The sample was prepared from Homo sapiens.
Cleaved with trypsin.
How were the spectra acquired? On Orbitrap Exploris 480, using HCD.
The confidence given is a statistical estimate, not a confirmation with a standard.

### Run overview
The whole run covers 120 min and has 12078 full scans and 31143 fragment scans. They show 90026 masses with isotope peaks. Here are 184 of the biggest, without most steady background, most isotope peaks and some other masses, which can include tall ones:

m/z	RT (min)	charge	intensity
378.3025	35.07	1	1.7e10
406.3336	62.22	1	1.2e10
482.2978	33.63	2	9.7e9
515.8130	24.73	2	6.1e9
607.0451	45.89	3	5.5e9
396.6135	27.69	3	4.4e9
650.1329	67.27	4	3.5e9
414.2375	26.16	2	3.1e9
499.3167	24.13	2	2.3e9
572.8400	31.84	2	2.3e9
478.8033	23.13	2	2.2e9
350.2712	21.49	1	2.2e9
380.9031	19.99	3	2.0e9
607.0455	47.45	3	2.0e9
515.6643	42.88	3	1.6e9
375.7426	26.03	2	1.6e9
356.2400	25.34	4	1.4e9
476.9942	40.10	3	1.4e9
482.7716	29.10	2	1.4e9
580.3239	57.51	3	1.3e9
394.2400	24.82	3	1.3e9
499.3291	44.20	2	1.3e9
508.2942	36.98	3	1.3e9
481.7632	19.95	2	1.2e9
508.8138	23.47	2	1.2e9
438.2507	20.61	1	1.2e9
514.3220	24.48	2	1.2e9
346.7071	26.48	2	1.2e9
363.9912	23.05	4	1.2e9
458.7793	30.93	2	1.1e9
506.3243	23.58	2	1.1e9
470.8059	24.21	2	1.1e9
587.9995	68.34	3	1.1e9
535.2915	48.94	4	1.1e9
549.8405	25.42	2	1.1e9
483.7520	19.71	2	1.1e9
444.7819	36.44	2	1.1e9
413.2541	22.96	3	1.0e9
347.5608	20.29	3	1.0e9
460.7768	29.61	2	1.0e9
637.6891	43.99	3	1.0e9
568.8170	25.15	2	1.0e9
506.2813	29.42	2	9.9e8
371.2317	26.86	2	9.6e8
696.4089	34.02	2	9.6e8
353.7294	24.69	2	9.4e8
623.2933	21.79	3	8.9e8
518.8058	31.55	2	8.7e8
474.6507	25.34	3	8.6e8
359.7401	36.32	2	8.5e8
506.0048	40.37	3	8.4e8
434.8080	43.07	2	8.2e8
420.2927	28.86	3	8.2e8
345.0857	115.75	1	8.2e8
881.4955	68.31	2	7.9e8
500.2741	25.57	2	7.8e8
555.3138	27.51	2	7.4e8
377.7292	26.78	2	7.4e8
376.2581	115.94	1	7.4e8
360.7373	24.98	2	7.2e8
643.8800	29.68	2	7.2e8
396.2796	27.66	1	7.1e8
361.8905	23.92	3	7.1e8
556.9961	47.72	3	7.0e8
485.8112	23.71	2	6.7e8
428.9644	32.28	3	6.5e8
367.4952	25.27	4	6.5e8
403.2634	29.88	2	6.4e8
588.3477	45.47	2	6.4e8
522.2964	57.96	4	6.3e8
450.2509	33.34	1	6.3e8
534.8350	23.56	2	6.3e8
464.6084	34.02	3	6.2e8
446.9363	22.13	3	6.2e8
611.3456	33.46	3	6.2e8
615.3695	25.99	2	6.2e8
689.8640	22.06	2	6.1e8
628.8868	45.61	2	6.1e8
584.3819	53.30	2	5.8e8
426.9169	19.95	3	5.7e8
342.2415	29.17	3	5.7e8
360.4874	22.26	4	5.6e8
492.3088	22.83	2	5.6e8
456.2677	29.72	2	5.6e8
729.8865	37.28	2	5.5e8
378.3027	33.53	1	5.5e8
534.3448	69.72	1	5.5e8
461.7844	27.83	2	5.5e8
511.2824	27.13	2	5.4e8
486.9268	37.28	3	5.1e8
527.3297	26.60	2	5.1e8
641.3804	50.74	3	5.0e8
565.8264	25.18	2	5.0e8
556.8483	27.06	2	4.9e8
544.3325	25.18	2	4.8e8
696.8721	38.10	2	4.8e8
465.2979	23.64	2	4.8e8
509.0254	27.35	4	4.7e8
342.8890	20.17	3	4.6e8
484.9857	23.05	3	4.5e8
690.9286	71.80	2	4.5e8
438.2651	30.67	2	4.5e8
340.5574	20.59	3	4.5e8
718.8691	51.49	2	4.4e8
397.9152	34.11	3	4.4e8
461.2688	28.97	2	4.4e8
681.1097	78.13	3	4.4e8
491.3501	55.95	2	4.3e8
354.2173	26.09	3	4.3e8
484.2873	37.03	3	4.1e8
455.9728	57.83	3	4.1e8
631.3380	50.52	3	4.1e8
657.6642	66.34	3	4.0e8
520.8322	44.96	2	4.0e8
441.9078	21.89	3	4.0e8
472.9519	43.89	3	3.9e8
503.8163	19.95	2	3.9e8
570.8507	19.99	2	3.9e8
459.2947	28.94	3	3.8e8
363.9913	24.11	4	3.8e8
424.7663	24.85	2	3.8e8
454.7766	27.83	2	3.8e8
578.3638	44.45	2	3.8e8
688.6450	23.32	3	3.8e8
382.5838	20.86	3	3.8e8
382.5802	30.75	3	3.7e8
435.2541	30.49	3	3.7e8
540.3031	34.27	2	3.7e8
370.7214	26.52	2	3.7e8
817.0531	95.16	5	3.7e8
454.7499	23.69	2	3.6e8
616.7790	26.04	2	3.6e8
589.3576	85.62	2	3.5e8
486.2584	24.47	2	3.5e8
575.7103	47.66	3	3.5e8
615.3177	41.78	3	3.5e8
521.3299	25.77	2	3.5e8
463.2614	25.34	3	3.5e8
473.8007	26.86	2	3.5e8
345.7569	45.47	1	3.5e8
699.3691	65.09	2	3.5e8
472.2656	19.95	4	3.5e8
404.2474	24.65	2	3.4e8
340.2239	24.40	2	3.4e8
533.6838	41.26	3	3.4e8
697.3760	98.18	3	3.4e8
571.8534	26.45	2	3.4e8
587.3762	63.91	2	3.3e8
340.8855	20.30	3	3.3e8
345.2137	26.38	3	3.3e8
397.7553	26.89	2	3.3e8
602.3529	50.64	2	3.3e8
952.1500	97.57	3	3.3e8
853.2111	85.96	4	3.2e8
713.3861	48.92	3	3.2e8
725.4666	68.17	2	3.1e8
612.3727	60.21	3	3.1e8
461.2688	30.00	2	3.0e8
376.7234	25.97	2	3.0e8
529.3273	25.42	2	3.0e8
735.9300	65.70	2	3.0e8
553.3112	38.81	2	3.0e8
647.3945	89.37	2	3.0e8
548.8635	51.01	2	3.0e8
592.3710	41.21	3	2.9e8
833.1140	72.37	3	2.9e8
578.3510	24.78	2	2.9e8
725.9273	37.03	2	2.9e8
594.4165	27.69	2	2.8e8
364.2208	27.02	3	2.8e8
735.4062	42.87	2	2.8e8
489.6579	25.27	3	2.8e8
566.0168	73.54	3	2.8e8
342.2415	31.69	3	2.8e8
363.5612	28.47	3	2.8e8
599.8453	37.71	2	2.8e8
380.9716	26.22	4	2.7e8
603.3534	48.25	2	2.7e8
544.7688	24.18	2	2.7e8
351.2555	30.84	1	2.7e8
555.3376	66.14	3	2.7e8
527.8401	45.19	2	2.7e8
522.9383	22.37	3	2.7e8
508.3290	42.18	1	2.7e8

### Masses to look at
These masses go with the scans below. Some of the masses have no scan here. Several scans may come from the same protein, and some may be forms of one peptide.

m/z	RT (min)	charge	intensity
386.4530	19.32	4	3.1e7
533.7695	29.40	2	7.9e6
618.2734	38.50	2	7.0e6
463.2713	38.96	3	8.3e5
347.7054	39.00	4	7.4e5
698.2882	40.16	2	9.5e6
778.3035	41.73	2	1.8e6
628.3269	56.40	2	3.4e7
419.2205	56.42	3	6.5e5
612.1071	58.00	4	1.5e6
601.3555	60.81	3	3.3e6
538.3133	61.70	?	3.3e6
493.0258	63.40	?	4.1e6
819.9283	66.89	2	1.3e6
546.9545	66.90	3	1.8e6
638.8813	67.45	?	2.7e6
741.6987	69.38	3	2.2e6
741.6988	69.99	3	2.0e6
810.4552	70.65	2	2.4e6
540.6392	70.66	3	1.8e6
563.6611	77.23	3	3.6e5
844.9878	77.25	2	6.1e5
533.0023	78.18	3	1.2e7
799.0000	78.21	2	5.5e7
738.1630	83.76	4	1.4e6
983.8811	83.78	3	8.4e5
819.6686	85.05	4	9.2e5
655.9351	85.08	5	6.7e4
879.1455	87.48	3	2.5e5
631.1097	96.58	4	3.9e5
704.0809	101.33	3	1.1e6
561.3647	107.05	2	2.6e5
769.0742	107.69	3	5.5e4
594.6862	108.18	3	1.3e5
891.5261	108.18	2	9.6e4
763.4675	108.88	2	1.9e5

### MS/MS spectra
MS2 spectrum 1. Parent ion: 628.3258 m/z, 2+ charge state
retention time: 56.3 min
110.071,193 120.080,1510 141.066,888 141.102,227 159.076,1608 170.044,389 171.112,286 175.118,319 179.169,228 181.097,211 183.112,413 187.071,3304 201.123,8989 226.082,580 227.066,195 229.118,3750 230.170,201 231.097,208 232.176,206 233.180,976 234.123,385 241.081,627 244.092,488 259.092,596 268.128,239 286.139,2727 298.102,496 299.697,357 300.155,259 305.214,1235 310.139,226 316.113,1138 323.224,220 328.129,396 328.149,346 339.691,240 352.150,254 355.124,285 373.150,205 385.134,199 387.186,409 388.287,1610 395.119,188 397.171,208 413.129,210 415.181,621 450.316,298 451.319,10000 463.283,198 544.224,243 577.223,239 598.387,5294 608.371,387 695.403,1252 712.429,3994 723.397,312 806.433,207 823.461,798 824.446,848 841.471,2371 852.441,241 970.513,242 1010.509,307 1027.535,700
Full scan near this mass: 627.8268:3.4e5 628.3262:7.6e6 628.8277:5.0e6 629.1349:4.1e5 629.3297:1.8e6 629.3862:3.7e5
Best candidate: DLGEENFK[TMTpro] (0.99)
Protein: Albumin (ALB, P02768)
Peak assignments: 451.319 [y1] | 598.387 [y2] | 712.429 [y3] | 841.471 [y4] | 970.513 [y5] | 1027.535 [y6] | 229.118 [b2] | 286.139 [b3] | 415.181 [b4] | 544.224 [b5] | 695.403 [y3-17] | 823.461 [y4-18] | 824.446 [y4-17] | 1010.509 [y6-17] | 268.128 [b3-18] | 397.171 [b4-18] | 201.123 [a2] | 387.186 [a4] | 159.076 [internal GE-28] | 171.112 [internal LG] | 187.071 [internal GE] | 226.082 [internal EN-18] | 231.097 [internal EE-28] | 241.081 [internal EE-18] | 244.092 [internal EN] | 259.092 [internal EE] | 298.102 [internal GEE-18] | 300.155 [internal LGE] | 316.113 [internal GEE] | 120.080 [immonium F] | 305.214 [intact tag]

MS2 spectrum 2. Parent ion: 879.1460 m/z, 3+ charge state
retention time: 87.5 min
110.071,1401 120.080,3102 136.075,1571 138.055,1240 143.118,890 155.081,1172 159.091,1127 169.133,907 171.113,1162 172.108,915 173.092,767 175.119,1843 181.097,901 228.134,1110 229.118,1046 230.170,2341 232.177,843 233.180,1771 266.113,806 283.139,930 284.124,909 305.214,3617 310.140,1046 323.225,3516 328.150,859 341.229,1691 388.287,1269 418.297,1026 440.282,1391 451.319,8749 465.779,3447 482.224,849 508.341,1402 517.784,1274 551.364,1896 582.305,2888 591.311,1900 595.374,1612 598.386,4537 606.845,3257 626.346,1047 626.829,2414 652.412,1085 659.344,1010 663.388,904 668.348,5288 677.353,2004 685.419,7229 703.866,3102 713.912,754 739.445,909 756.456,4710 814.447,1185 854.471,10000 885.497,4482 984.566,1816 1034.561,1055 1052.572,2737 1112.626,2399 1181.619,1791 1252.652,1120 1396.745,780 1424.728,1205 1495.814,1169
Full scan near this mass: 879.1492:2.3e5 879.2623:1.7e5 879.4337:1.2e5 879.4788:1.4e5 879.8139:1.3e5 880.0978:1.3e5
Best candidate: RLAPITSDPTEATAVGAVEASFK[TMTpro] (0.99)
Protein: Pyruvate kinase PKM (PKM, P14618)
Peak assignments: 451.319 [y1] | 598.386 [y2] | 685.419 [y3] | 756.456 [y4] | 885.497 [y5] | 984.566 [y6] | 1112.626 [y8] | 341.229 [b3] | 551.364 [b5] | 652.412 [b6] | 739.445 [b7] | 854.471 [b8] | 1052.572 [b10] | 1181.619 [b11] | 591.311 [b11^2] | 1252.652 [b12] | 626.829 [b12^2] | 677.353 [b13^2] | 1424.728 [b14] | 1034.561 [b10-18] | 517.784 [b10-18^2] | 582.305 [b11-18^2] | 668.348 [b13-18^2] | 703.866 [b14-18^2] | 1396.745 [a14] | 143.118 [internal AV-28] | 155.081 [internal AT-18] | 171.113 [internal AV] | 173.092 [internal AT] | 228.134 [internal AVG] | 229.118 [internal VE] | 310.140 [internal PTE-18] | 328.150 [internal PTE] | 120.080 [immonium F] | 305.214 [intact tag]

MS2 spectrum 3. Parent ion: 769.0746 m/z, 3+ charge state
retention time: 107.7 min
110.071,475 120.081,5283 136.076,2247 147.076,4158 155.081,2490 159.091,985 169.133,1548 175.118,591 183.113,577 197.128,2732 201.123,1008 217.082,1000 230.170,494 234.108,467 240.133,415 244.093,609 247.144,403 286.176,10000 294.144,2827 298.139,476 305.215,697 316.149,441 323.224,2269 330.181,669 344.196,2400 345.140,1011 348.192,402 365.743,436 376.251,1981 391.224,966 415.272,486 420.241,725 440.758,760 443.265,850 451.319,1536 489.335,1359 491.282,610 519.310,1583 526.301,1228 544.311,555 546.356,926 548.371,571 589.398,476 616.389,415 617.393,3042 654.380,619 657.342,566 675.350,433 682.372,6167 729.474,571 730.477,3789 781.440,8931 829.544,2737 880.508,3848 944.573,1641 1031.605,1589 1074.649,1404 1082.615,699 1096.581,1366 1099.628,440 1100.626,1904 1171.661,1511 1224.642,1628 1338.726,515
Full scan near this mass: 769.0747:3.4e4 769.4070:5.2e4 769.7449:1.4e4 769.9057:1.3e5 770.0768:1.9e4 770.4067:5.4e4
Best candidate: [TMTpro]-DVYVVTDQIPVFVTMFQ (0.99)
Protein: Transmembrane glycoprotein NMB (GPNMB, Q14956)
Peak assignments: 147.076 [y1] | 294.144 [y2] | 420.241 [b1] | 519.310 [b2] | 682.372 [b3] | 781.440 [b4] | 880.508 [b5] | 1096.581 [b7] | 1224.642 [b8] | 654.380 [a3] | 298.139 [internal VTD-18] | 316.149 [internal VTD] | 330.181 [internal FVT-18] | 344.196 [internal PVF] | 345.140 [internal TDQ] | 348.192 [internal FVT] | 443.265 [internal PVFV] | 544.311 [internal PVFVT] | 675.350 [internal PVFVTM] | 120.081 [immonium F] | 136.076 [immonium Y] | 305.215 [intact tag]

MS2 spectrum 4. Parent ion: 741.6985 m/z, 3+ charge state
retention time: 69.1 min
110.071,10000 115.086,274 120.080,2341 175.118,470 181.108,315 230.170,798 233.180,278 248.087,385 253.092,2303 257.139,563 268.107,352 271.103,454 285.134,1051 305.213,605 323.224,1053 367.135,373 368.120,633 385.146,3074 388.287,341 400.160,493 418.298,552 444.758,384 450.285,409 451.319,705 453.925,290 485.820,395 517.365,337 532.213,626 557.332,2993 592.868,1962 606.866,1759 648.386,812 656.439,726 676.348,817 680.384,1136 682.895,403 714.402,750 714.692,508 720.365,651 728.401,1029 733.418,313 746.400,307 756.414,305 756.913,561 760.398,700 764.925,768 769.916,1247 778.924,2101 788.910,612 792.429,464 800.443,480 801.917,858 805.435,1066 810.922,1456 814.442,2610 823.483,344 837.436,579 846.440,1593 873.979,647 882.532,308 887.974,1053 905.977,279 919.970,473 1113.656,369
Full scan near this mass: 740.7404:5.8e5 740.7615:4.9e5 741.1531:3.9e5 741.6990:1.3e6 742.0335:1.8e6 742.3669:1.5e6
Best candidate: [TMTpro]-LVRPEVDVM[Oxidation]C[Carbamidomethyl]TAFHDN (0.99)
Protein: Albumin (ALB, P02768)
Peak assignments: 248.087 [y2] | 385.146 [y3] | 532.213 [y4] | 418.298 [b1] | 517.365 [b2] | 450.285 [b5^2] | 1113.656 [b7] | 557.332 [b7^2] | 606.866 [b8^2] | 680.384 [b9^2] | 760.398 [b10^2] | 810.922 [b11^2] | 846.440 [b12^2] | 919.970 [b13^2] | 367.135 [y3-18] | 368.120 [y3-17] | 656.439 [b3-17] | 882.532 [b5-17] | 801.917 [b11-18^2] | 837.436 [b12-18^2] | 720.365 [precursor-64^3] | 253.092 [internal HD] | 257.139 [internal FH-28] | 285.134 [internal FH] | 400.160 [internal FHD] | 110.071 [immonium H] | 120.080 [immonium F] | 305.213 [intact tag]

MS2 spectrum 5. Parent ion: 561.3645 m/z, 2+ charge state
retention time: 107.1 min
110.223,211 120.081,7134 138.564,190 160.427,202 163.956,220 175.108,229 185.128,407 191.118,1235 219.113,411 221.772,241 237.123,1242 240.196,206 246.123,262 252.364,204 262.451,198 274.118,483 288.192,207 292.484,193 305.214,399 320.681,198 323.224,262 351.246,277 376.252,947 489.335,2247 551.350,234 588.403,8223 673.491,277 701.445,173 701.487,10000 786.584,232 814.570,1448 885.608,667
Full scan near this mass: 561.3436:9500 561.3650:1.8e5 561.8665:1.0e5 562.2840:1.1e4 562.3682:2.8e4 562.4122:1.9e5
Best candidate: [TMTpro]-ALVLIAFA (0.99)
Protein: Albumin (ALB, P02768)
Peak assignments: 237.123 [y2] | 376.252 [b1] | 489.335 [b2] | 588.403 [b3] | 701.487 [b4] | 814.570 [b5] | 885.608 [b6] | 219.113 [y2-18] | 673.491 [a4] | 185.128 [internal IA] | 120.081 [immonium F] | 305.214 [intact tag]

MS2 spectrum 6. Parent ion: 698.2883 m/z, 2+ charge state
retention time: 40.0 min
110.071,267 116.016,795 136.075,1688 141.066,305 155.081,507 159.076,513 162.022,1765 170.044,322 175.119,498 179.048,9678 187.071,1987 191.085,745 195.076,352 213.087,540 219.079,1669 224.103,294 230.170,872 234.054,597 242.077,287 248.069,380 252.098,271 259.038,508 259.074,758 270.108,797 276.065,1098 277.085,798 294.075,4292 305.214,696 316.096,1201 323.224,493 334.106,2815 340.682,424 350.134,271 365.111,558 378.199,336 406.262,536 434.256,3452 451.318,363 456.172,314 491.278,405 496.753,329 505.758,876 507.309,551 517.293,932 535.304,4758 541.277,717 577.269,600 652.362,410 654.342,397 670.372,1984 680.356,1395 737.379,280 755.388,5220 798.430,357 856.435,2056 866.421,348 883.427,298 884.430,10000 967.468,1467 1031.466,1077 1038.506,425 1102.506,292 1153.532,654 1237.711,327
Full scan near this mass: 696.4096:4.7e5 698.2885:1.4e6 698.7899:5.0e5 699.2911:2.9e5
Best candidate: [TMTpro]-ETYGEM[Oxidation]ADC[Carbamidomethyl] (0.99)
Protein: Albumin (ALB, P02768)
Peak assignments: 179.048 [y1] | 294.075 [y2] | 365.111 [y3] | 434.256 [b1] | 535.304 [b2] | 755.388 [b4] | 884.430 [b5] | 1031.466 [b6] | 1102.506 [b7] | 276.065 [y2-18] | 517.293 [b2-18] | 680.356 [b3-18] | 737.379 [b4-18] | 866.421 [b5-18] | 967.468 [b6-64] | 1038.506 [b7-64] | 1153.532 [b8-64] | 406.262 [a1] | 507.309 [a2] | 670.372 [a3] | 856.435 [a5] | 159.076 [internal GE-28] | 187.071 [internal GE] | 191.085 [internal M[Oxidation]A-28] | 219.079 [internal M[Oxidation]A] | 259.074 [internal EM[Oxidation]-18] | 277.085 [internal EM[Oxidation]] | 316.096 [internal GEM[Oxidation]-18] | 334.106 [internal GEM[Oxidation]] | 350.134 [internal YGE] | 136.075 [immonium Y] | 305.214 [intact tag]

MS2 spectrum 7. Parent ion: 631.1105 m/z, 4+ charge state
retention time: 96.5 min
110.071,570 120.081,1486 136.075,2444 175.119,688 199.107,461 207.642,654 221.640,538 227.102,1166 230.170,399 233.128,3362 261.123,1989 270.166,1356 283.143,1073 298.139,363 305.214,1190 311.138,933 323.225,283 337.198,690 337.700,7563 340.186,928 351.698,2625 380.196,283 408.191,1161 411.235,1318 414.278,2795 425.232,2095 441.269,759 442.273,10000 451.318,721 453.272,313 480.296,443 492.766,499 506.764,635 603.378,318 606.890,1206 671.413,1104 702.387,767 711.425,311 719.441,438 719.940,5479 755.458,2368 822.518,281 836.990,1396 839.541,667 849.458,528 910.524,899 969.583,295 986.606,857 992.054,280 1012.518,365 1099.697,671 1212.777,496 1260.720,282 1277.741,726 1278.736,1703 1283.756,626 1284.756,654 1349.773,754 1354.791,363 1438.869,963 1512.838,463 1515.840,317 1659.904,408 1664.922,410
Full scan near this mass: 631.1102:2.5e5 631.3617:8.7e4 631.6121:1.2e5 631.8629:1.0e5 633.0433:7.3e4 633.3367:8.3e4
Best candidate: [TMTpro]-HPYFYAPELLFFAK[TMTpro]R[Methyl] (0.45)
Protein: Albumin (ALB, P02768), if the peptide is right
Peak assignments: 839.541 [y4] | 986.606 [y5] | 1099.697 [y6] | 1212.777 [y7] | 606.890 [y7^2] | 671.413 [y8^2] | 1438.869 [y9] | 719.940 [y9^2] | 480.296 [y9^3] | 755.458 [y10^2] | 836.990 [y11^2] | 910.524 [y12^2] | 992.054 [y13^2] | 442.273 [b1] | 221.640 [b1^2] | 270.166 [b2^2] | 702.387 [b3] | 351.698 [b3^2] | 849.458 [b4] | 425.232 [b4^2] | 1012.518 [b5] | 506.764 [b5^2] | 822.518 [y4-17] | 969.583 [y5-17] | 711.425 [y9-17^2] | 414.278 [a1] | 199.107 [internal PE-28] | 227.102 [internal PE] | 233.128 [internal PY-28] | 261.123 [internal PY] | 283.143 [internal YF-28] | 298.139 [internal APE] | 311.138 [internal YF] | 340.186 [internal PEL] | 408.191 [internal PYF] | 453.272 [internal PELL] | 110.071 [immonium H] | 120.081 [immonium F] | 136.075 [immonium Y] | 305.214 [intact tag]

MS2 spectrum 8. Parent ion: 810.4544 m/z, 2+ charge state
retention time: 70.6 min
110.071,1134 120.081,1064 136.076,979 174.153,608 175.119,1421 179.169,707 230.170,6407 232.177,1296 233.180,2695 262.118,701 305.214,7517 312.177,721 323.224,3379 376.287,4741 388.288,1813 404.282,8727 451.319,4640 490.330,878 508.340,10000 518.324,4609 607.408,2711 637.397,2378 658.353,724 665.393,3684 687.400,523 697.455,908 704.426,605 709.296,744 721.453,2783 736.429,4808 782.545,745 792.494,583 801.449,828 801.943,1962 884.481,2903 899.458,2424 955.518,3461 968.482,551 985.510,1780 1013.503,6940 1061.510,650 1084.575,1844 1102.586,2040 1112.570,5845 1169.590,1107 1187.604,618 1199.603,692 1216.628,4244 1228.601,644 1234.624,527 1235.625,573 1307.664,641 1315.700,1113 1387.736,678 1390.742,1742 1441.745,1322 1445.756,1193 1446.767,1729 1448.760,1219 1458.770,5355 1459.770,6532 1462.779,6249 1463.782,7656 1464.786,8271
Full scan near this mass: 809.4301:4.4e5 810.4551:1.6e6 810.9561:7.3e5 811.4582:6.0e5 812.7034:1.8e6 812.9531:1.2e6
Best candidate: [TMTpro]-VNFAM[Dioxidation]NVGK[TMTpro] (0.90)
Protein: Pyruvate kinase PKM (PKM, P14618)
Peak assignments: 451.319 [y1] | 508.340 [y2] | 607.408 [y3] | 721.453 [y4] | 884.481 [y5] | 955.518 [y6] | 1102.586 [y7] | 1216.628 [y8] | 404.282 [b1] | 518.324 [b2] | 665.393 [b3] | 736.429 [b4] | 899.458 [b5] | 1013.503 [b6] | 1112.570 [b7] | 1169.590 [b8] | 704.426 [y4-17] | 1199.603 [y8-17] | 376.287 [a1] | 490.330 [a2] | 637.397 [a3] | 985.510 [a6] | 1084.575 [a7] | 801.449 [precursor-18^2] | 801.943 [precursor-17^2] | 262.118 [internal NF] | 120.081 [immonium F] | 305.214 [intact tag]

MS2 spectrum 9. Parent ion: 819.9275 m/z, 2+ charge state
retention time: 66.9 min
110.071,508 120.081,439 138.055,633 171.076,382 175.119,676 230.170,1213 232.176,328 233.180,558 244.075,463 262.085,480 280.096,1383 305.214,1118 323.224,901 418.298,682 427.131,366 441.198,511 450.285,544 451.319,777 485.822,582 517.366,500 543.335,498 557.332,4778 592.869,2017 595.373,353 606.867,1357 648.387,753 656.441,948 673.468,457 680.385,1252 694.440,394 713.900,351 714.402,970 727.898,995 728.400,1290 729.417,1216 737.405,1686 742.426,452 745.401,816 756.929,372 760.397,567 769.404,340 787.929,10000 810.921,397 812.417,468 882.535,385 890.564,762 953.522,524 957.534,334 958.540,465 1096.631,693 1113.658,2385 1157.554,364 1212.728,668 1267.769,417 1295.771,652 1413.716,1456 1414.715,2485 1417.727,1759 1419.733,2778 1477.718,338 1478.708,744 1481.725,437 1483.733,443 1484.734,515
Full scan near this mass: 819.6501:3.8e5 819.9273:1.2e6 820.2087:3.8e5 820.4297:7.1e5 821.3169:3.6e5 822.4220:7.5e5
Compared with scan 4, the neutral mass is about 584.23 Da lighter. The peaks in common include that scan's b1, b2, b5^2, b7, b7^2, b8^2, b9^2 and b10^2.
Best candidate: [TMTpro]-LVRPEVDVM[Oxidation]C[Carbamidomethyl]T (0.99)
Protein: Albumin (ALB, P02768)
Peak assignments: 280.096 [y2] | 427.131 [y3] | 418.298 [b1] | 517.366 [b2] | 673.468 [b3] | 450.285 [b5^2] | 1113.658 [b7] | 557.332 [b7^2] | 1212.728 [b8] | 606.867 [b8^2] | 680.385 [b9^2] | 760.397 [b10^2] | 262.085 [y2-18] | 1157.554 [y10-64] | 656.441 [b3-17] | 882.535 [b5-17] | 1096.631 [b7-17] | 1295.771 [b9-64] | 787.929 [precursor-64^2] | 810.921 [precursor-18^2] | 441.198 [internal PEVD] | 305.214 [intact tag]

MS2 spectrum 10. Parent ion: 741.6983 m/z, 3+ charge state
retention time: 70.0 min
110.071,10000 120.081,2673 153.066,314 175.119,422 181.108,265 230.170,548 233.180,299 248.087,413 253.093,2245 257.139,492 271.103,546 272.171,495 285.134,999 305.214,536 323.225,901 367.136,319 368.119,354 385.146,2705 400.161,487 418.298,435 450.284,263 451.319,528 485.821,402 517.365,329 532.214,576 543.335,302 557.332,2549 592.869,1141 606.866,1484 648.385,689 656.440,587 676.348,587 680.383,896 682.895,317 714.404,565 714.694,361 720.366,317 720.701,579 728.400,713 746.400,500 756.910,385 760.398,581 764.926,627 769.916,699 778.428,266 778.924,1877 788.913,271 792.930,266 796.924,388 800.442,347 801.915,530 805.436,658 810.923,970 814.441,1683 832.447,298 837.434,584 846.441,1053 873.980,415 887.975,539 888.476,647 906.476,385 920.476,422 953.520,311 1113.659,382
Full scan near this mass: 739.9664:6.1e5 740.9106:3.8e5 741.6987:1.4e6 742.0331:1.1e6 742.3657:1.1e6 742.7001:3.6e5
Same precursor as scan 4. The peaks in common include that scan's b8^2, b9^2, b10^2, b11^2, b12^2, y2, y3 and y4.
Best candidate: [TMTpro]-LVRPEVDVM[Oxidation]C[Carbamidomethyl]TAFHDN (0.99)
Protein: Albumin (ALB, P02768)
Peak assignments: 248.087 [y2] | 385.146 [y3] | 532.214 [y4] | 418.298 [b1] | 517.365 [b2] | 450.284 [b5^2] | 1113.659 [b7] | 557.332 [b7^2] | 606.866 [b8^2] | 680.383 [b9^2] | 760.398 [b10^2] | 810.923 [b11^2] | 846.441 [b12^2] | 367.136 [y3-18] | 368.119 [y3-17] | 656.440 [b3-17] | 801.915 [b11-18^2] | 837.434 [b12-18^2] | 720.366 [precursor-64^3] | 253.093 [internal HD] | 257.139 [internal FH-28] | 285.134 [internal FH] | 400.161 [internal FHD] | 110.071 [immonium H] | 120.081 [immonium F] | 305.214 [intact tag] | 720.701 [precursor-64^3 13C]

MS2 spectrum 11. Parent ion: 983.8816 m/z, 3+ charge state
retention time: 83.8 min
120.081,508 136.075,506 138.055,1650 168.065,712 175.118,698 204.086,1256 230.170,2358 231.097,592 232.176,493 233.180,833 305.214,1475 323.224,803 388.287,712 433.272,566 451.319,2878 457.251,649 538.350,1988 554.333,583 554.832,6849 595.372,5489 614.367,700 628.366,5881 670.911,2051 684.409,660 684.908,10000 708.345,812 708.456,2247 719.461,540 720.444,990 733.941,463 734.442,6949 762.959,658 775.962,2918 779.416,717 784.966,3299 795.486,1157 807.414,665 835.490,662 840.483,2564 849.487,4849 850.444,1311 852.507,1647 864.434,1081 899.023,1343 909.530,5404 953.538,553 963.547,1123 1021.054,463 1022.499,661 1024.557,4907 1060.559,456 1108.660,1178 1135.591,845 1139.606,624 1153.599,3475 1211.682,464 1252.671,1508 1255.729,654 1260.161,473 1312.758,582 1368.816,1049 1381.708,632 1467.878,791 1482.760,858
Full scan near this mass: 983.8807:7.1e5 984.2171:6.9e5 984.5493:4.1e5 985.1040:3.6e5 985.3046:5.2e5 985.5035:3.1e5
Best candidate: [TMTpro]-QK[TMTpro]GADFLVTEVEN[Deamidated]GGSLGSK[TMTpro] (0.99)
Protein: Pyruvate kinase PKM (PKM, P14618)
Peak assignments: 451.319 [y1] | 538.350 [y2] | 595.372 [y3] | 708.456 [y4] | 795.486 [y5] | 852.507 [y6] | 909.530 [y7] | 1024.557 [y8] | 1153.599 [y9] | 1252.671 [y10] | 1381.708 [y11] | 1482.760 [y12] | 433.272 [b1] | 1108.660 [b5] | 554.832 [b5^2] | 1255.729 [b6] | 628.366 [b6^2] | 1368.816 [b7] | 684.908 [b7^2] | 1467.878 [b8] | 734.442 [b8^2] | 784.966 [b9^2] | 849.487 [b10^2] | 899.023 [b11^2] | 963.547 [b12^2] | 1021.054 [b13^2] | 835.490 [y6-17] | 1135.591 [y9-18] | 775.962 [b9-18^2] | 840.483 [b10-18^2] | 231.097 [internal TE] | 120.081 [immonium F] | 305.214 [intact tag]

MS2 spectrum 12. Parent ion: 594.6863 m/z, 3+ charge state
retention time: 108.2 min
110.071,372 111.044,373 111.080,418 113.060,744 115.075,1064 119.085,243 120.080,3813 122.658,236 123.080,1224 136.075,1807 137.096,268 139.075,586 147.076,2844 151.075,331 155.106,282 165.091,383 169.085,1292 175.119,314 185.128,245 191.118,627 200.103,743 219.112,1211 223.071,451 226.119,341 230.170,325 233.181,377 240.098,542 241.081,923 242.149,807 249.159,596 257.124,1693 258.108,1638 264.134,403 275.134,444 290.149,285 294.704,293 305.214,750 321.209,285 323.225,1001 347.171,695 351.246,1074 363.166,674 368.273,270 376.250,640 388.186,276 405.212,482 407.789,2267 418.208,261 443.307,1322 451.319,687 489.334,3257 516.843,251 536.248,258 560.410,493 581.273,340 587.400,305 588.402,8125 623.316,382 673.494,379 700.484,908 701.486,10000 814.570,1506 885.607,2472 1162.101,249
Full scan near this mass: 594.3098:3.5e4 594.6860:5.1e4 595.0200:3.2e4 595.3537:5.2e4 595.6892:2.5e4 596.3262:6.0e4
Compared with scan 5, this peptide measures about 660.32 Da heavier. Recurring here: that scan's b1, b2, b3, b4, b5 and b6.
Best candidate: [TMTpro]-ALVLIAFAQYLQQ (0.99)
Protein: Albumin (ALB, P02768)
Peak assignments: 147.076 [y1] | 275.134 [y2] | 376.250 [b1] | 489.334 [b2] | 588.402 [b3] | 701.486 [b4] | 814.570 [b5] | 885.607 [b6] | 257.124 [y2-18] | 258.108 [y2-17] | 560.410 [a3] | 673.494 [a4] | 185.128 [internal IA] | 191.118 [internal AF-28] | 200.103 [internal AQ] | 219.112 [internal AF] | 242.149 [internal LQ] | 290.149 [internal AFA] | 347.171 [internal FAQ] | 363.166 [internal AQY] | 405.212 [internal QYL] | 418.208 [internal AFAQ] | 120.080 [immonium F] | 136.075 [immonium Y] | 305.214 [intact tag]

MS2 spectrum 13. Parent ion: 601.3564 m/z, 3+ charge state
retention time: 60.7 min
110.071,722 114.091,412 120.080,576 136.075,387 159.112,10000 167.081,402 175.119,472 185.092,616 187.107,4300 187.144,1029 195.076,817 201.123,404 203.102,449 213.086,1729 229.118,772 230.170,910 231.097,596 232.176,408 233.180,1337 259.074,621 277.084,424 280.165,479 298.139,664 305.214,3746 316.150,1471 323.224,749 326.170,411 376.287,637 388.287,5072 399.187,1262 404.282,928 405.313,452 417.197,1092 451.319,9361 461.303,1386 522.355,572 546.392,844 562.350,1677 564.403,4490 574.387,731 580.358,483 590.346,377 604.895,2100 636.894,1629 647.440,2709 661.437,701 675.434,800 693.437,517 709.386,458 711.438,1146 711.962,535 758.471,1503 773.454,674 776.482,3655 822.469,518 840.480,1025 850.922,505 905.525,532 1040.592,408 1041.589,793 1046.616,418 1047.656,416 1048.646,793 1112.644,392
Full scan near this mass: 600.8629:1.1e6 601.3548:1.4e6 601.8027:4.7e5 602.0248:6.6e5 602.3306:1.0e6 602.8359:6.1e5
Best candidate: SVETLK[TMTpro]EM[Oxidation]IK[TMTpro] (0.99)
Protein: Pyruvate kinase PKM (PKM, P14618)
Peak assignments: 451.319 [y1] | 564.403 [y2] | 711.438 [y3] | 840.480 [y4] | 636.894 [y5^2] | 693.437 [y6^2] | 187.107 [b2] | 316.150 [b3] | 417.197 [b4] | 546.392 [y2-18] | 647.440 [y3-64] | 776.482 [y4-64] | 822.469 [y4-18] | 604.895 [y5-64^2] | 661.437 [y6-64^2] | 298.139 [b3-18] | 399.187 [b4-18] | 159.112 [a2] | 201.123 [internal VE-28] | 203.102 [internal ET-28] | 213.086 [internal ET-18] | 229.118 [internal VE] | 231.097 [internal ET] | 259.074 [internal EM[Oxidation]-18] | 277.084 [internal EM[Oxidation]] | 562.350 [internal K[TMTpro]E] | 675.434 [internal LK[TMTpro]E] | 709.386 [internal K[TMTpro]EM[Oxidation]] | 305.214 [intact tag]

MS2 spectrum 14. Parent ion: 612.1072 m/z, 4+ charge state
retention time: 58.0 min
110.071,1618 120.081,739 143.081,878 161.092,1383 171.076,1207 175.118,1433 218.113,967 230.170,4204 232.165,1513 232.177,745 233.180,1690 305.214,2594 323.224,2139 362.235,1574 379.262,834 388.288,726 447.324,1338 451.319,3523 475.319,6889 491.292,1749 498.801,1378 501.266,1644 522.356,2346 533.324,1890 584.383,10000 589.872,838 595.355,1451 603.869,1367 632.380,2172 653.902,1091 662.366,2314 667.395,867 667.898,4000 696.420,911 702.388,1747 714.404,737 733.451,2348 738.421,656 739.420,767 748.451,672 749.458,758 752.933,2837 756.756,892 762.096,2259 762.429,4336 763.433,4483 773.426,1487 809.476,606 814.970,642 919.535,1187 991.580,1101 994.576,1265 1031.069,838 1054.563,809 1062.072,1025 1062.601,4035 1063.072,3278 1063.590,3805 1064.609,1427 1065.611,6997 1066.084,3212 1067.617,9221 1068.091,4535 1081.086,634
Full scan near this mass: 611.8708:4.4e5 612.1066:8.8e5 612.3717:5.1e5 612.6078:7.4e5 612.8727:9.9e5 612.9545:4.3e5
Best candidate: [TMTpro]-LDELRDE[Methyl]GK[TMTpro]ASSAK[TMTpro] (0.15); or [TMTpro]-LDELRD[Methyl]EGK[TMTpro]ASSAK[TMTpro] (0.15); or [TMTpro]-LDELR[Methyl]DEGK[TMTpro]ASSAK[TMTpro] (0.10)
The fragments leave the site open.
Protein: Albumin (ALB, P02768), if the peptide is right
Peak assignments, taking the likeliest candidate: 451.319 [y1] | 522.356 [y2] | 696.420 [y4] | 595.355 [y11^3] | 533.324 [b2] | 662.366 [b3] | 305.214 [intact tag]

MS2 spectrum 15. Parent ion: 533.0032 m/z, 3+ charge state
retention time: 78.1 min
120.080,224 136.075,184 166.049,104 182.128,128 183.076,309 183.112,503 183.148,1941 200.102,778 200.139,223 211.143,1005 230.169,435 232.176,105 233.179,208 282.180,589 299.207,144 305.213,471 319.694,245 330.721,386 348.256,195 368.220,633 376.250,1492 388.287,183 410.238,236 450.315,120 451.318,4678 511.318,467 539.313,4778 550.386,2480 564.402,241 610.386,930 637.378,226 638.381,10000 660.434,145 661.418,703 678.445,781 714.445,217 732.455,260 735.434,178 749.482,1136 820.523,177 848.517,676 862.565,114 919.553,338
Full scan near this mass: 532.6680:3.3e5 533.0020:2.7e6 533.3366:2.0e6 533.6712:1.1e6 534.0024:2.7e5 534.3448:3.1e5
Best candidate: [TMTpro]-AYVPIAQVK[TMTpro] (0.99)
Protein: Transmembrane glycoprotein NMB (GPNMB, Q14956)
Peak assignments: 451.318 [y1] | 550.386 [y2] | 678.445 [y3] | 749.482 [y4] | 862.565 [y5] | 376.250 [b1] | 539.313 [b2] | 638.381 [b3] | 735.434 [b4] | 848.517 [b5] | 919.553 [b6] | 660.434 [y3-18] | 661.418 [y3-17] | 732.455 [y4-17] | 348.256 [a1] | 511.318 [a2] | 610.386 [a3] | 820.523 [a5] | 183.148 [internal PI-28] | 200.102 [internal AQ] | 211.143 [internal PI] | 282.180 [internal PIA] | 410.238 [internal PIAQ] | 136.075 [immonium Y] | 305.213 [intact tag]

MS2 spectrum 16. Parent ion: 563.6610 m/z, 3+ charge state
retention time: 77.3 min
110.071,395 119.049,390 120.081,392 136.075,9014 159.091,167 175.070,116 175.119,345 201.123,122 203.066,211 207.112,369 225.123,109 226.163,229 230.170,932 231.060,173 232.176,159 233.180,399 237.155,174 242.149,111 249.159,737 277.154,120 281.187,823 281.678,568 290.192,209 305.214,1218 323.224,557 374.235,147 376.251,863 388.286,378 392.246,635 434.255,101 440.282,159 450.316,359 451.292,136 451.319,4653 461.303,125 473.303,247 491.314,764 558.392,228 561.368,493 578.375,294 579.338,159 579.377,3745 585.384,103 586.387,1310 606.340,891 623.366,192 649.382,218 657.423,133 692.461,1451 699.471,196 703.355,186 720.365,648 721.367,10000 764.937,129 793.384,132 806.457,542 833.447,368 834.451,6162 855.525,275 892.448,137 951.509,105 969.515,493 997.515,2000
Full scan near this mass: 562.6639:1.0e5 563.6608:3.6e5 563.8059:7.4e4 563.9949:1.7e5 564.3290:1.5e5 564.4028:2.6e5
Best candidate: [TMTpro]-SVN[Deamidated]DLYIQK[TMTpro] (0.99)
Protein: Heparin cofactor 2 (SERPIND1, P05546)
Peak assignments: 451.319 [y1] | 226.163 [y1^2] | 579.377 [y2] | 290.192 [y2^2] | 692.461 [y3] | 855.525 [y4] | 392.246 [b1] | 491.314 [b2] | 606.340 [b3] | 721.367 [b4] | 834.451 [b5] | 997.515 [b6] | 561.368 [y2-18] | 281.678 [y2-17^2] | 473.303 [b2-18] | 703.355 [b4-18] | 806.457 [a5] | 969.515 [a6] | 203.066 [internal N[Deamidated]D-28] | 231.060 [internal N[Deamidated]D] | 242.149 [internal IQ] | 249.159 [internal LY-28] | 277.154 [internal LY] | 136.075 [immonium Y] | 305.214 [intact tag]

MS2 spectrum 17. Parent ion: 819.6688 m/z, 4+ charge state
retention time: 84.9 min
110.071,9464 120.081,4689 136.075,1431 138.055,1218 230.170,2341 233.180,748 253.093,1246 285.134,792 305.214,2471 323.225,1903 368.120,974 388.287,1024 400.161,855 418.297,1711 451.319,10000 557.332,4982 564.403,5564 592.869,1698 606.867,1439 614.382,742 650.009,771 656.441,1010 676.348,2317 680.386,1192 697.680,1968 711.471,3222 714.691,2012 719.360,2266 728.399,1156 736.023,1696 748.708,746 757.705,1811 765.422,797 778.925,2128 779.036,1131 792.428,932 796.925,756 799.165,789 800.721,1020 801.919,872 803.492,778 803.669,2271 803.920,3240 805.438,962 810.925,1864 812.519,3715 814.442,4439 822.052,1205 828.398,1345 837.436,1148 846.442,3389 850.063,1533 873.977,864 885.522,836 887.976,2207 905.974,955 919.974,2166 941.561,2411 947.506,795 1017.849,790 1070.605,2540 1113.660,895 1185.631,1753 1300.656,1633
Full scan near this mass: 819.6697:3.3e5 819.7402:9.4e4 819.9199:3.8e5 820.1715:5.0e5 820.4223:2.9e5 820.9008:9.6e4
Relative to scan 4, the neutral mass is about 1052.57 Da heavier. Shared peaks include scan 4's b1, b7, b7^2, b8^2, b9^2, b11^2, b12^2 and b13^2. Moved by the same mass: scan 4's y2 to 1300.656 (y8 here).
Best candidate: [TMTpro]-LVRPEVDVM[Oxidation]C[Carbamidomethyl]TAFHDN[Deamidated]EETFLK[TMTpro] (0.98)
Protein: Albumin (ALB, P02768)
Peak assignments: 451.319 [y1] | 564.403 [y2] | 711.471 [y3] | 812.519 [y4] | 941.561 [y5] | 1070.605 [y6] | 1185.631 [y7] | 1300.656 [y8] | 719.360 [y9^2] | 418.297 [b1] | 1113.660 [b7] | 557.332 [b7^2] | 606.867 [b8^2] | 680.386 [b9^2] | 810.925 [b11^2] | 846.442 [b12^2] | 919.974 [b13^2] | 697.680 [b15^3] | 736.023 [b16^3] | 779.036 [b17^3] | 822.052 [b18^3] | 656.441 [b3-17] | 801.919 [b11-18^2] | 837.436 [b12-18^2] | 803.669 [precursor-64^4] | 253.093 [internal HD] | 285.134 [internal FH] | 368.120 [internal HDN[Deamidated]] | 400.161 [internal FHD] | 110.071 [immonium H] | 120.081 [immonium F] | 305.214 [intact tag] | 803.920 [precursor-64^4 13C]

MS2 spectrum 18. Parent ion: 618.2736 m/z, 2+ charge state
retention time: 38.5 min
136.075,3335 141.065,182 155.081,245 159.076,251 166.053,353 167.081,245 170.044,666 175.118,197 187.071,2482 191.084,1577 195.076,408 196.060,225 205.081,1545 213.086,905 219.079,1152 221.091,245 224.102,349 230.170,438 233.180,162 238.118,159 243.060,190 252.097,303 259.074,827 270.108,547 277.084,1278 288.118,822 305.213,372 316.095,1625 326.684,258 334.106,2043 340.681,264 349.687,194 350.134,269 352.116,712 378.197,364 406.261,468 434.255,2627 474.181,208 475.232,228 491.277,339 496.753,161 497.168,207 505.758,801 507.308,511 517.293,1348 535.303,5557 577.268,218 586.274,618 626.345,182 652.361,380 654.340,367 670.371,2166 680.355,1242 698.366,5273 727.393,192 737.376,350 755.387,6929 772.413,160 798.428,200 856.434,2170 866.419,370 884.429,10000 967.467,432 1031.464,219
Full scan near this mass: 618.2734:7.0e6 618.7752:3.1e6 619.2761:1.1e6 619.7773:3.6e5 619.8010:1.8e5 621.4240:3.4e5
Relative to scan 6, this peptide measures about 160.03 Da lighter. The peaks in common include that scan's b1, b2, b4, b5 and b6. Moved by the same mass: that scan's y3 to 205.081 (y2 here).
Best candidate: [TMTpro]-ETYGEM[Oxidation]AD (0.99)
Protein: Albumin (ALB, P02768)
Peak assignments: 205.081 [y2] | 352.116 [y3] | 434.255 [b1] | 535.303 [b2] | 698.366 [b3] | 755.387 [b4] | 884.429 [b5] | 1031.464 [b6] | 187.071 [y2-18] | 288.118 [y3-64] | 334.106 [y3-18] | 474.181 [y5-64] | 517.293 [b2-18] | 680.355 [b3-18] | 737.376 [b4-18] | 866.419 [b5-18] | 967.467 [b6-64] | 406.261 [a1] | 507.308 [a2] | 670.371 [a3] | 727.393 [a4] | 856.434 [a5] | 586.274 [precursor-64^2] | 191.084 [internal M[Oxidation]A-28] | 219.079 [internal M[Oxidation]A] | 221.091 [internal YG] | 259.074 [internal EM[Oxidation]-18] | 277.084 [internal EM[Oxidation]] | 350.134 [internal YGE] | 497.168 [internal YGEM[Oxidation]] | 136.075 [immonium Y] | 305.213 [intact tag]

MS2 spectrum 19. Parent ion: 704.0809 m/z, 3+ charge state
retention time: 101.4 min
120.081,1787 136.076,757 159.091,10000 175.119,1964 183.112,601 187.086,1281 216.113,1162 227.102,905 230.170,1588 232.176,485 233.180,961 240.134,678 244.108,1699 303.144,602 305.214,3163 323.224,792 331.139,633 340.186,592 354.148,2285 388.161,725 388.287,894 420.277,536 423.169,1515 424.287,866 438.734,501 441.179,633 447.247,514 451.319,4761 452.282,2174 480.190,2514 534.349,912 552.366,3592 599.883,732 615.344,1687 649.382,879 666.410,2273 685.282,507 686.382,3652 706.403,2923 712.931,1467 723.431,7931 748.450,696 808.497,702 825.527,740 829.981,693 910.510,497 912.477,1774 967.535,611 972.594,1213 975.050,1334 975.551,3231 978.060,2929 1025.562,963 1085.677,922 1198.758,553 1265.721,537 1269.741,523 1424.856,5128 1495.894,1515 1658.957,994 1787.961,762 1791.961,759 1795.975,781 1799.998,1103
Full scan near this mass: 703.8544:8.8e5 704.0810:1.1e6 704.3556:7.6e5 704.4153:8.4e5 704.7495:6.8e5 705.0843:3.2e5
Best candidate: [TMTpro]-FYAPELLFFAK[TMTpro]R (0.99)
Protein: Albumin (ALB, P02768)
Peak assignments: 175.119 [y1] | 825.527 [y4] | 972.594 [y5] | 1085.677 [y6] | 1198.758 [y7] | 599.883 [y7^2] | 1424.856 [y9] | 712.931 [y9^2] | 1495.894 [y10] | 748.450 [y10^2] | 1658.957 [y11] | 829.981 [y11^2] | 452.282 [b1] | 615.344 [b2] | 686.382 [b3] | 912.477 [b5] | 1025.562 [b6] | 808.497 [y4-17] | 424.287 [a1] | 340.186 [internal PEL] | 120.081 [immonium F] | 136.076 [immonium Y] | 305.214 [intact tag]

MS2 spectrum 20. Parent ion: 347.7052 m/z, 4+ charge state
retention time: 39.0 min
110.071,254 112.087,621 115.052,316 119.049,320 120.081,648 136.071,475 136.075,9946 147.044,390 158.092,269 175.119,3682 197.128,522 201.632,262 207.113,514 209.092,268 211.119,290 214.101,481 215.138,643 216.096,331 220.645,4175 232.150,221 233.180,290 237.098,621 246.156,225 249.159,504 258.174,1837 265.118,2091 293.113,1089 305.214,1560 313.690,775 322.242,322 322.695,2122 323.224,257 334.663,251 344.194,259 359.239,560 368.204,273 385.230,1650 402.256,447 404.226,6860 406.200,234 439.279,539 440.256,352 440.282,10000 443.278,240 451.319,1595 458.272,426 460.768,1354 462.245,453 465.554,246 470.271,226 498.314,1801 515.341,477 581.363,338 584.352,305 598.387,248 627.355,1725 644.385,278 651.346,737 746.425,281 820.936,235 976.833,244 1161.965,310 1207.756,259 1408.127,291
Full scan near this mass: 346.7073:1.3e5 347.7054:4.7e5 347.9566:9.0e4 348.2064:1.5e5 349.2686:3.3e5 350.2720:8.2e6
Best candidate: [TMTpro]-YLYEIARR (0.99)
Protein: Albumin (ALB, P02768)
Peak assignments: 175.119 [y1] | 402.256 [y3] | 201.632 [y3^2] | 515.341 [y4] | 258.174 [y4^2] | 644.385 [y5] | 322.695 [y5^2] | 404.226 [y6^2] | 460.768 [y7^2] | 581.363 [b2] | 158.092 [y1-17] | 385.230 [y3-17] | 498.314 [y4-17] | 627.355 [y5-17] | 313.690 [y5-18^2] | 440.282 [a1] | 265.118 [internal YE-28] | 293.113 [internal YE] | 406.200 [internal LYE] | 470.271 [internal EIAR] | 112.087 [immonium R-17] | 136.075 [immonium Y] | 305.214 [intact tag]

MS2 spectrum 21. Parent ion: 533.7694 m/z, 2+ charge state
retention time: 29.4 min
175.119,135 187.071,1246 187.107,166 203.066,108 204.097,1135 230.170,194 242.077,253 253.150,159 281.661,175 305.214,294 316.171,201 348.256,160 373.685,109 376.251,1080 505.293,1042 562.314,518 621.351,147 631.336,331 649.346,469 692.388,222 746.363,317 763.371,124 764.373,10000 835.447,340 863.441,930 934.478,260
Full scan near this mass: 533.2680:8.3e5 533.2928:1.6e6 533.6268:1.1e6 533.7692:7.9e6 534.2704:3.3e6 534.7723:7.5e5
Best candidate: [TMTpro]-AEGSDVAN (0.99)
Protein: Pyruvate kinase PKM (PKM, P14618)
Peak assignments: 204.097 [y2] | 376.251 [b1] | 505.293 [b2] | 562.314 [b3] | 649.346 [b4] | 764.373 [b5] | 863.441 [b6] | 934.478 [b7] | 187.071 [y2-17] | 631.336 [b4-18] | 746.363 [b5-18] | 348.256 [a1] | 621.351 [a4] | 835.447 [a6] | 203.066 [internal SD] | 305.214 [intact tag]

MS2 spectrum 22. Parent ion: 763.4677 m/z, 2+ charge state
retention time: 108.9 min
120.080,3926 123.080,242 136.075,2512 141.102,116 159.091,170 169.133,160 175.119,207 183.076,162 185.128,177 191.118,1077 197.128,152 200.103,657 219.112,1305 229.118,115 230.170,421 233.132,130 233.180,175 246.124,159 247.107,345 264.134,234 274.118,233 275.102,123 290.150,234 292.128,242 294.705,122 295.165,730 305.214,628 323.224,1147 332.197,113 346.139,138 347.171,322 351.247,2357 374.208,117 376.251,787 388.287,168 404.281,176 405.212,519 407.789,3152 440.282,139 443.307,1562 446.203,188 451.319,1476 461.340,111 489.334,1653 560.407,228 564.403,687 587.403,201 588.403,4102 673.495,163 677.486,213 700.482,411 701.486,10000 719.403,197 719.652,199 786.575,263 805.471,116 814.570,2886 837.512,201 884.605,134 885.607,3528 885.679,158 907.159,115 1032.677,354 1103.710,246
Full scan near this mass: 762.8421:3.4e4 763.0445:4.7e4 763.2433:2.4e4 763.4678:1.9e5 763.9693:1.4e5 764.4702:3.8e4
Against scan 12, the neutral mass is about 256.12 Da lighter. The peaks in common include that scan's b1, b2, b3, b4, b5 and b6.
Best candidate: [TMTpro]-ALVLIAFAQYL (0.99)
Protein: Albumin (ALB, P02768)
Peak assignments: 295.165 [y2] | 376.251 [b1] | 489.334 [b2] | 588.403 [b3] | 701.486 [b4] | 814.570 [b5] | 885.607 [b6] | 1032.677 [b7] | 1103.710 [b8] | 405.212 [y3-18] | 461.340 [a2] | 560.407 [a3] | 673.495 [a4] | 786.575 [a5] | 185.128 [internal IA] | 191.118 [internal AF-28] | 200.103 [internal AQ] | 219.112 [internal AF] | 264.134 [internal QY-28] | 290.150 [internal AFA] | 292.128 [internal QY] | 332.197 [internal IAF] | 347.171 [internal FAQ] | 120.080 [immonium F] | 136.075 [immonium Y] | 305.214 [intact tag]

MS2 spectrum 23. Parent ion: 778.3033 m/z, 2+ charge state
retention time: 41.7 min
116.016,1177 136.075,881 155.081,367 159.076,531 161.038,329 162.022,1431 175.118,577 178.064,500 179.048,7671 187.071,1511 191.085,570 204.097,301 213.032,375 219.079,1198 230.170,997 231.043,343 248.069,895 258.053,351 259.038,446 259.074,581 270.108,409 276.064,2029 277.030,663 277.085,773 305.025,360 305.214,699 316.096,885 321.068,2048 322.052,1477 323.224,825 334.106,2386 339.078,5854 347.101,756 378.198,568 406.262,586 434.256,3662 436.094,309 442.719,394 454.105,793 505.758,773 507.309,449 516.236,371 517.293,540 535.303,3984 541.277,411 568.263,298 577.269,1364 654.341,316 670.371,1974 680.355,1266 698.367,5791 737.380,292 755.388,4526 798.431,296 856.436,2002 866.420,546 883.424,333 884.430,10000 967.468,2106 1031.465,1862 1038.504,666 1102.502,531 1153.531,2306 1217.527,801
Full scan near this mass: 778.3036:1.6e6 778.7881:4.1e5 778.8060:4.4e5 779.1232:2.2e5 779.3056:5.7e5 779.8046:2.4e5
Relative to scan 6, the neutral mass is about 160.03 Da heavier. The peaks in common include that scan's b1, b2, b4, b5, b6, b7 and y1. Moved by the same mass: that scan's y2 to 454.105 (y3 here).
Best candidate: [TMTpro]-ETYGEM[Oxidation]ADC[Carbamidomethyl]C[Carbamidomethyl] (0.99)
Protein: Albumin (ALB, P02768)
Peak assignments: 179.048 [y1] | 339.078 [y2] | 454.105 [y3] | 434.256 [b1] | 535.303 [b2] | 698.367 [b3] | 755.388 [b4] | 884.430 [b5] | 1031.465 [b6] | 1102.502 [b7] | 1217.527 [b8] | 161.038 [y1-18] | 321.068 [y2-18] | 436.094 [y3-18] | 517.293 [b2-18] | 680.355 [b3-18] | 737.380 [b4-18] | 866.420 [b5-18] | 967.468 [b6-64] | 1038.504 [b7-64] | 1153.531 [b8-64] | 406.262 [a1] | 507.309 [a2] | 670.371 [a3] | 856.436 [a5] | 159.076 [internal GE-28] | 187.071 [internal GE] | 191.085 [internal M[Oxidation]A-28] | 219.079 [internal M[Oxidation]A] | 248.069 [internal DC[Carbamidomethyl]-28] | 259.074 [internal EM[Oxidation]-18] | 276.064 [internal DC[Carbamidomethyl]] | 277.085 [internal EM[Oxidation]] | 316.096 [internal GEM[Oxidation]-18] | 334.106 [internal GEM[Oxidation]] | 347.101 [internal ADC[Carbamidomethyl]] | 136.075 [immonium Y] | 305.214 [intact tag]

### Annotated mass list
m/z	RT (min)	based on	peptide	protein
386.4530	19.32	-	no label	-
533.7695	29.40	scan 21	[TMTpro]-AEGSDVAN	PKM
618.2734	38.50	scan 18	[TMTpro]-ETYGEM[Oxidation]AD	ALB
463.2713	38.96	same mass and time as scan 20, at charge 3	[TMTpro]-YLYEIARR	ALB
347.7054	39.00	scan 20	[TMTpro]-YLYEIARR	ALB
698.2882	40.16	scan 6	[TMTpro]-ETYGEM[Oxidation]ADC[Carbamidomethyl]	ALB
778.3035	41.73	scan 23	[TMTpro]-ETYGEM[Oxidation]ADC[Carbamidomethyl]C[Carbamidomethyl]	ALB
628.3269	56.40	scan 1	DLGEENFK[TMTpro]	ALB
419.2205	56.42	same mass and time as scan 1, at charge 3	DLGEENFK[TMTpro]	ALB
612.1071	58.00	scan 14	[TMTpro]-LDELRDE[Methyl]GK[TMTpro]ASSAK[TMTpro] (only a guess)	ALB, if the peptide is right
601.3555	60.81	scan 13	SVETLK[TMTpro]EM[Oxidation]IK[TMTpro]	PKM
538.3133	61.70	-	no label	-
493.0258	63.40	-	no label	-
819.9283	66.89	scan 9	[TMTpro]-LVRPEVDVM[Oxidation]C[Carbamidomethyl]T	ALB
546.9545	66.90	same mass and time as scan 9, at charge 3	[TMTpro]-LVRPEVDVM[Oxidation]C[Carbamidomethyl]T	ALB
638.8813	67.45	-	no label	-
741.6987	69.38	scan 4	[TMTpro]-LVRPEVDVM[Oxidation]C[Carbamidomethyl]TAFHDN	ALB
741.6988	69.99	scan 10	[TMTpro]-LVRPEVDVM[Oxidation]C[Carbamidomethyl]TAFHDN	ALB
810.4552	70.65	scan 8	[TMTpro]-VNFAM[Dioxidation]NVGK[TMTpro]	PKM
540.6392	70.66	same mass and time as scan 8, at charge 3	[TMTpro]-VNFAM[Dioxidation]NVGK[TMTpro]	PKM
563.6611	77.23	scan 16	[TMTpro]-SVN[Deamidated]DLYIQK[TMTpro]	SERPIND1
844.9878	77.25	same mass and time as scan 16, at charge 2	[TMTpro]-SVN[Deamidated]DLYIQK[TMTpro]	SERPIND1
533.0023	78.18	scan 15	[TMTpro]-AYVPIAQVK[TMTpro]	GPNMB
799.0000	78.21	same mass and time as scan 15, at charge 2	[TMTpro]-AYVPIAQVK[TMTpro]	GPNMB
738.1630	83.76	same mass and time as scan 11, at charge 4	[TMTpro]-QK[TMTpro]GADFLVTEVEN[Deamidated]GGSLGSK[TMTpro]	PKM
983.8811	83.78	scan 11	[TMTpro]-QK[TMTpro]GADFLVTEVEN[Deamidated]GGSLGSK[TMTpro]	PKM
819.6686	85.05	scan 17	[TMTpro]-LVRPEVDVM[Oxidation]C[Carbamidomethyl]TAFHDN[Deamidated]EETFLK[TMTpro]	ALB
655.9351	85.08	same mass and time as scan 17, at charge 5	[TMTpro]-LVRPEVDVM[Oxidation]C[Carbamidomethyl]TAFHDN[Deamidated]EETFLK[TMTpro]	ALB
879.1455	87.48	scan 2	RLAPITSDPTEATAVGAVEASFK[TMTpro]	PKM
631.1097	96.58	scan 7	[TMTpro]-HPYFYAPELLFFAK[TMTpro]R[Methyl] (only a guess)	ALB, if the peptide is right
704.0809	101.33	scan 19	[TMTpro]-FYAPELLFFAK[TMTpro]R	ALB
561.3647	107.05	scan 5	[TMTpro]-ALVLIAFA	ALB
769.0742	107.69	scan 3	[TMTpro]-DVYVVTDQIPVFVTMFQ	GPNMB
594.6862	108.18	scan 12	[TMTpro]-ALVLIAFAQYLQQ	ALB
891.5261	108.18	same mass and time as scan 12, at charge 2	[TMTpro]-ALVLIAFAQYLQQ	ALB
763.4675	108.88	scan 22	[TMTpro]-ALVLIAFAQYL	ALB

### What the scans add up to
- Scans 1, 4, 5, 6, 9, 10, 12, 17, 18, 19, 20, 22 and 23: 12 peptides of Albumin (ALB, P02768). These scans cover residues 37-57, 106-115, 139-160, 162-169 and 173-184 of its 609 residues. Scans 7 and 14 may belong here too.
- Scans 2, 8, 11, 13 and 21: 5 peptides of Pyruvate kinase PKM (PKM, P14618). These scans cover residues 57-66, 187-206, 343-350, 400-422 and 490-498 of its 531 residues.
- Scans 3 and 15: 2 peptides of Transmembrane glycoprotein NMB (GPNMB, Q14956). These scans cover residues 219-244 of its 572 residues.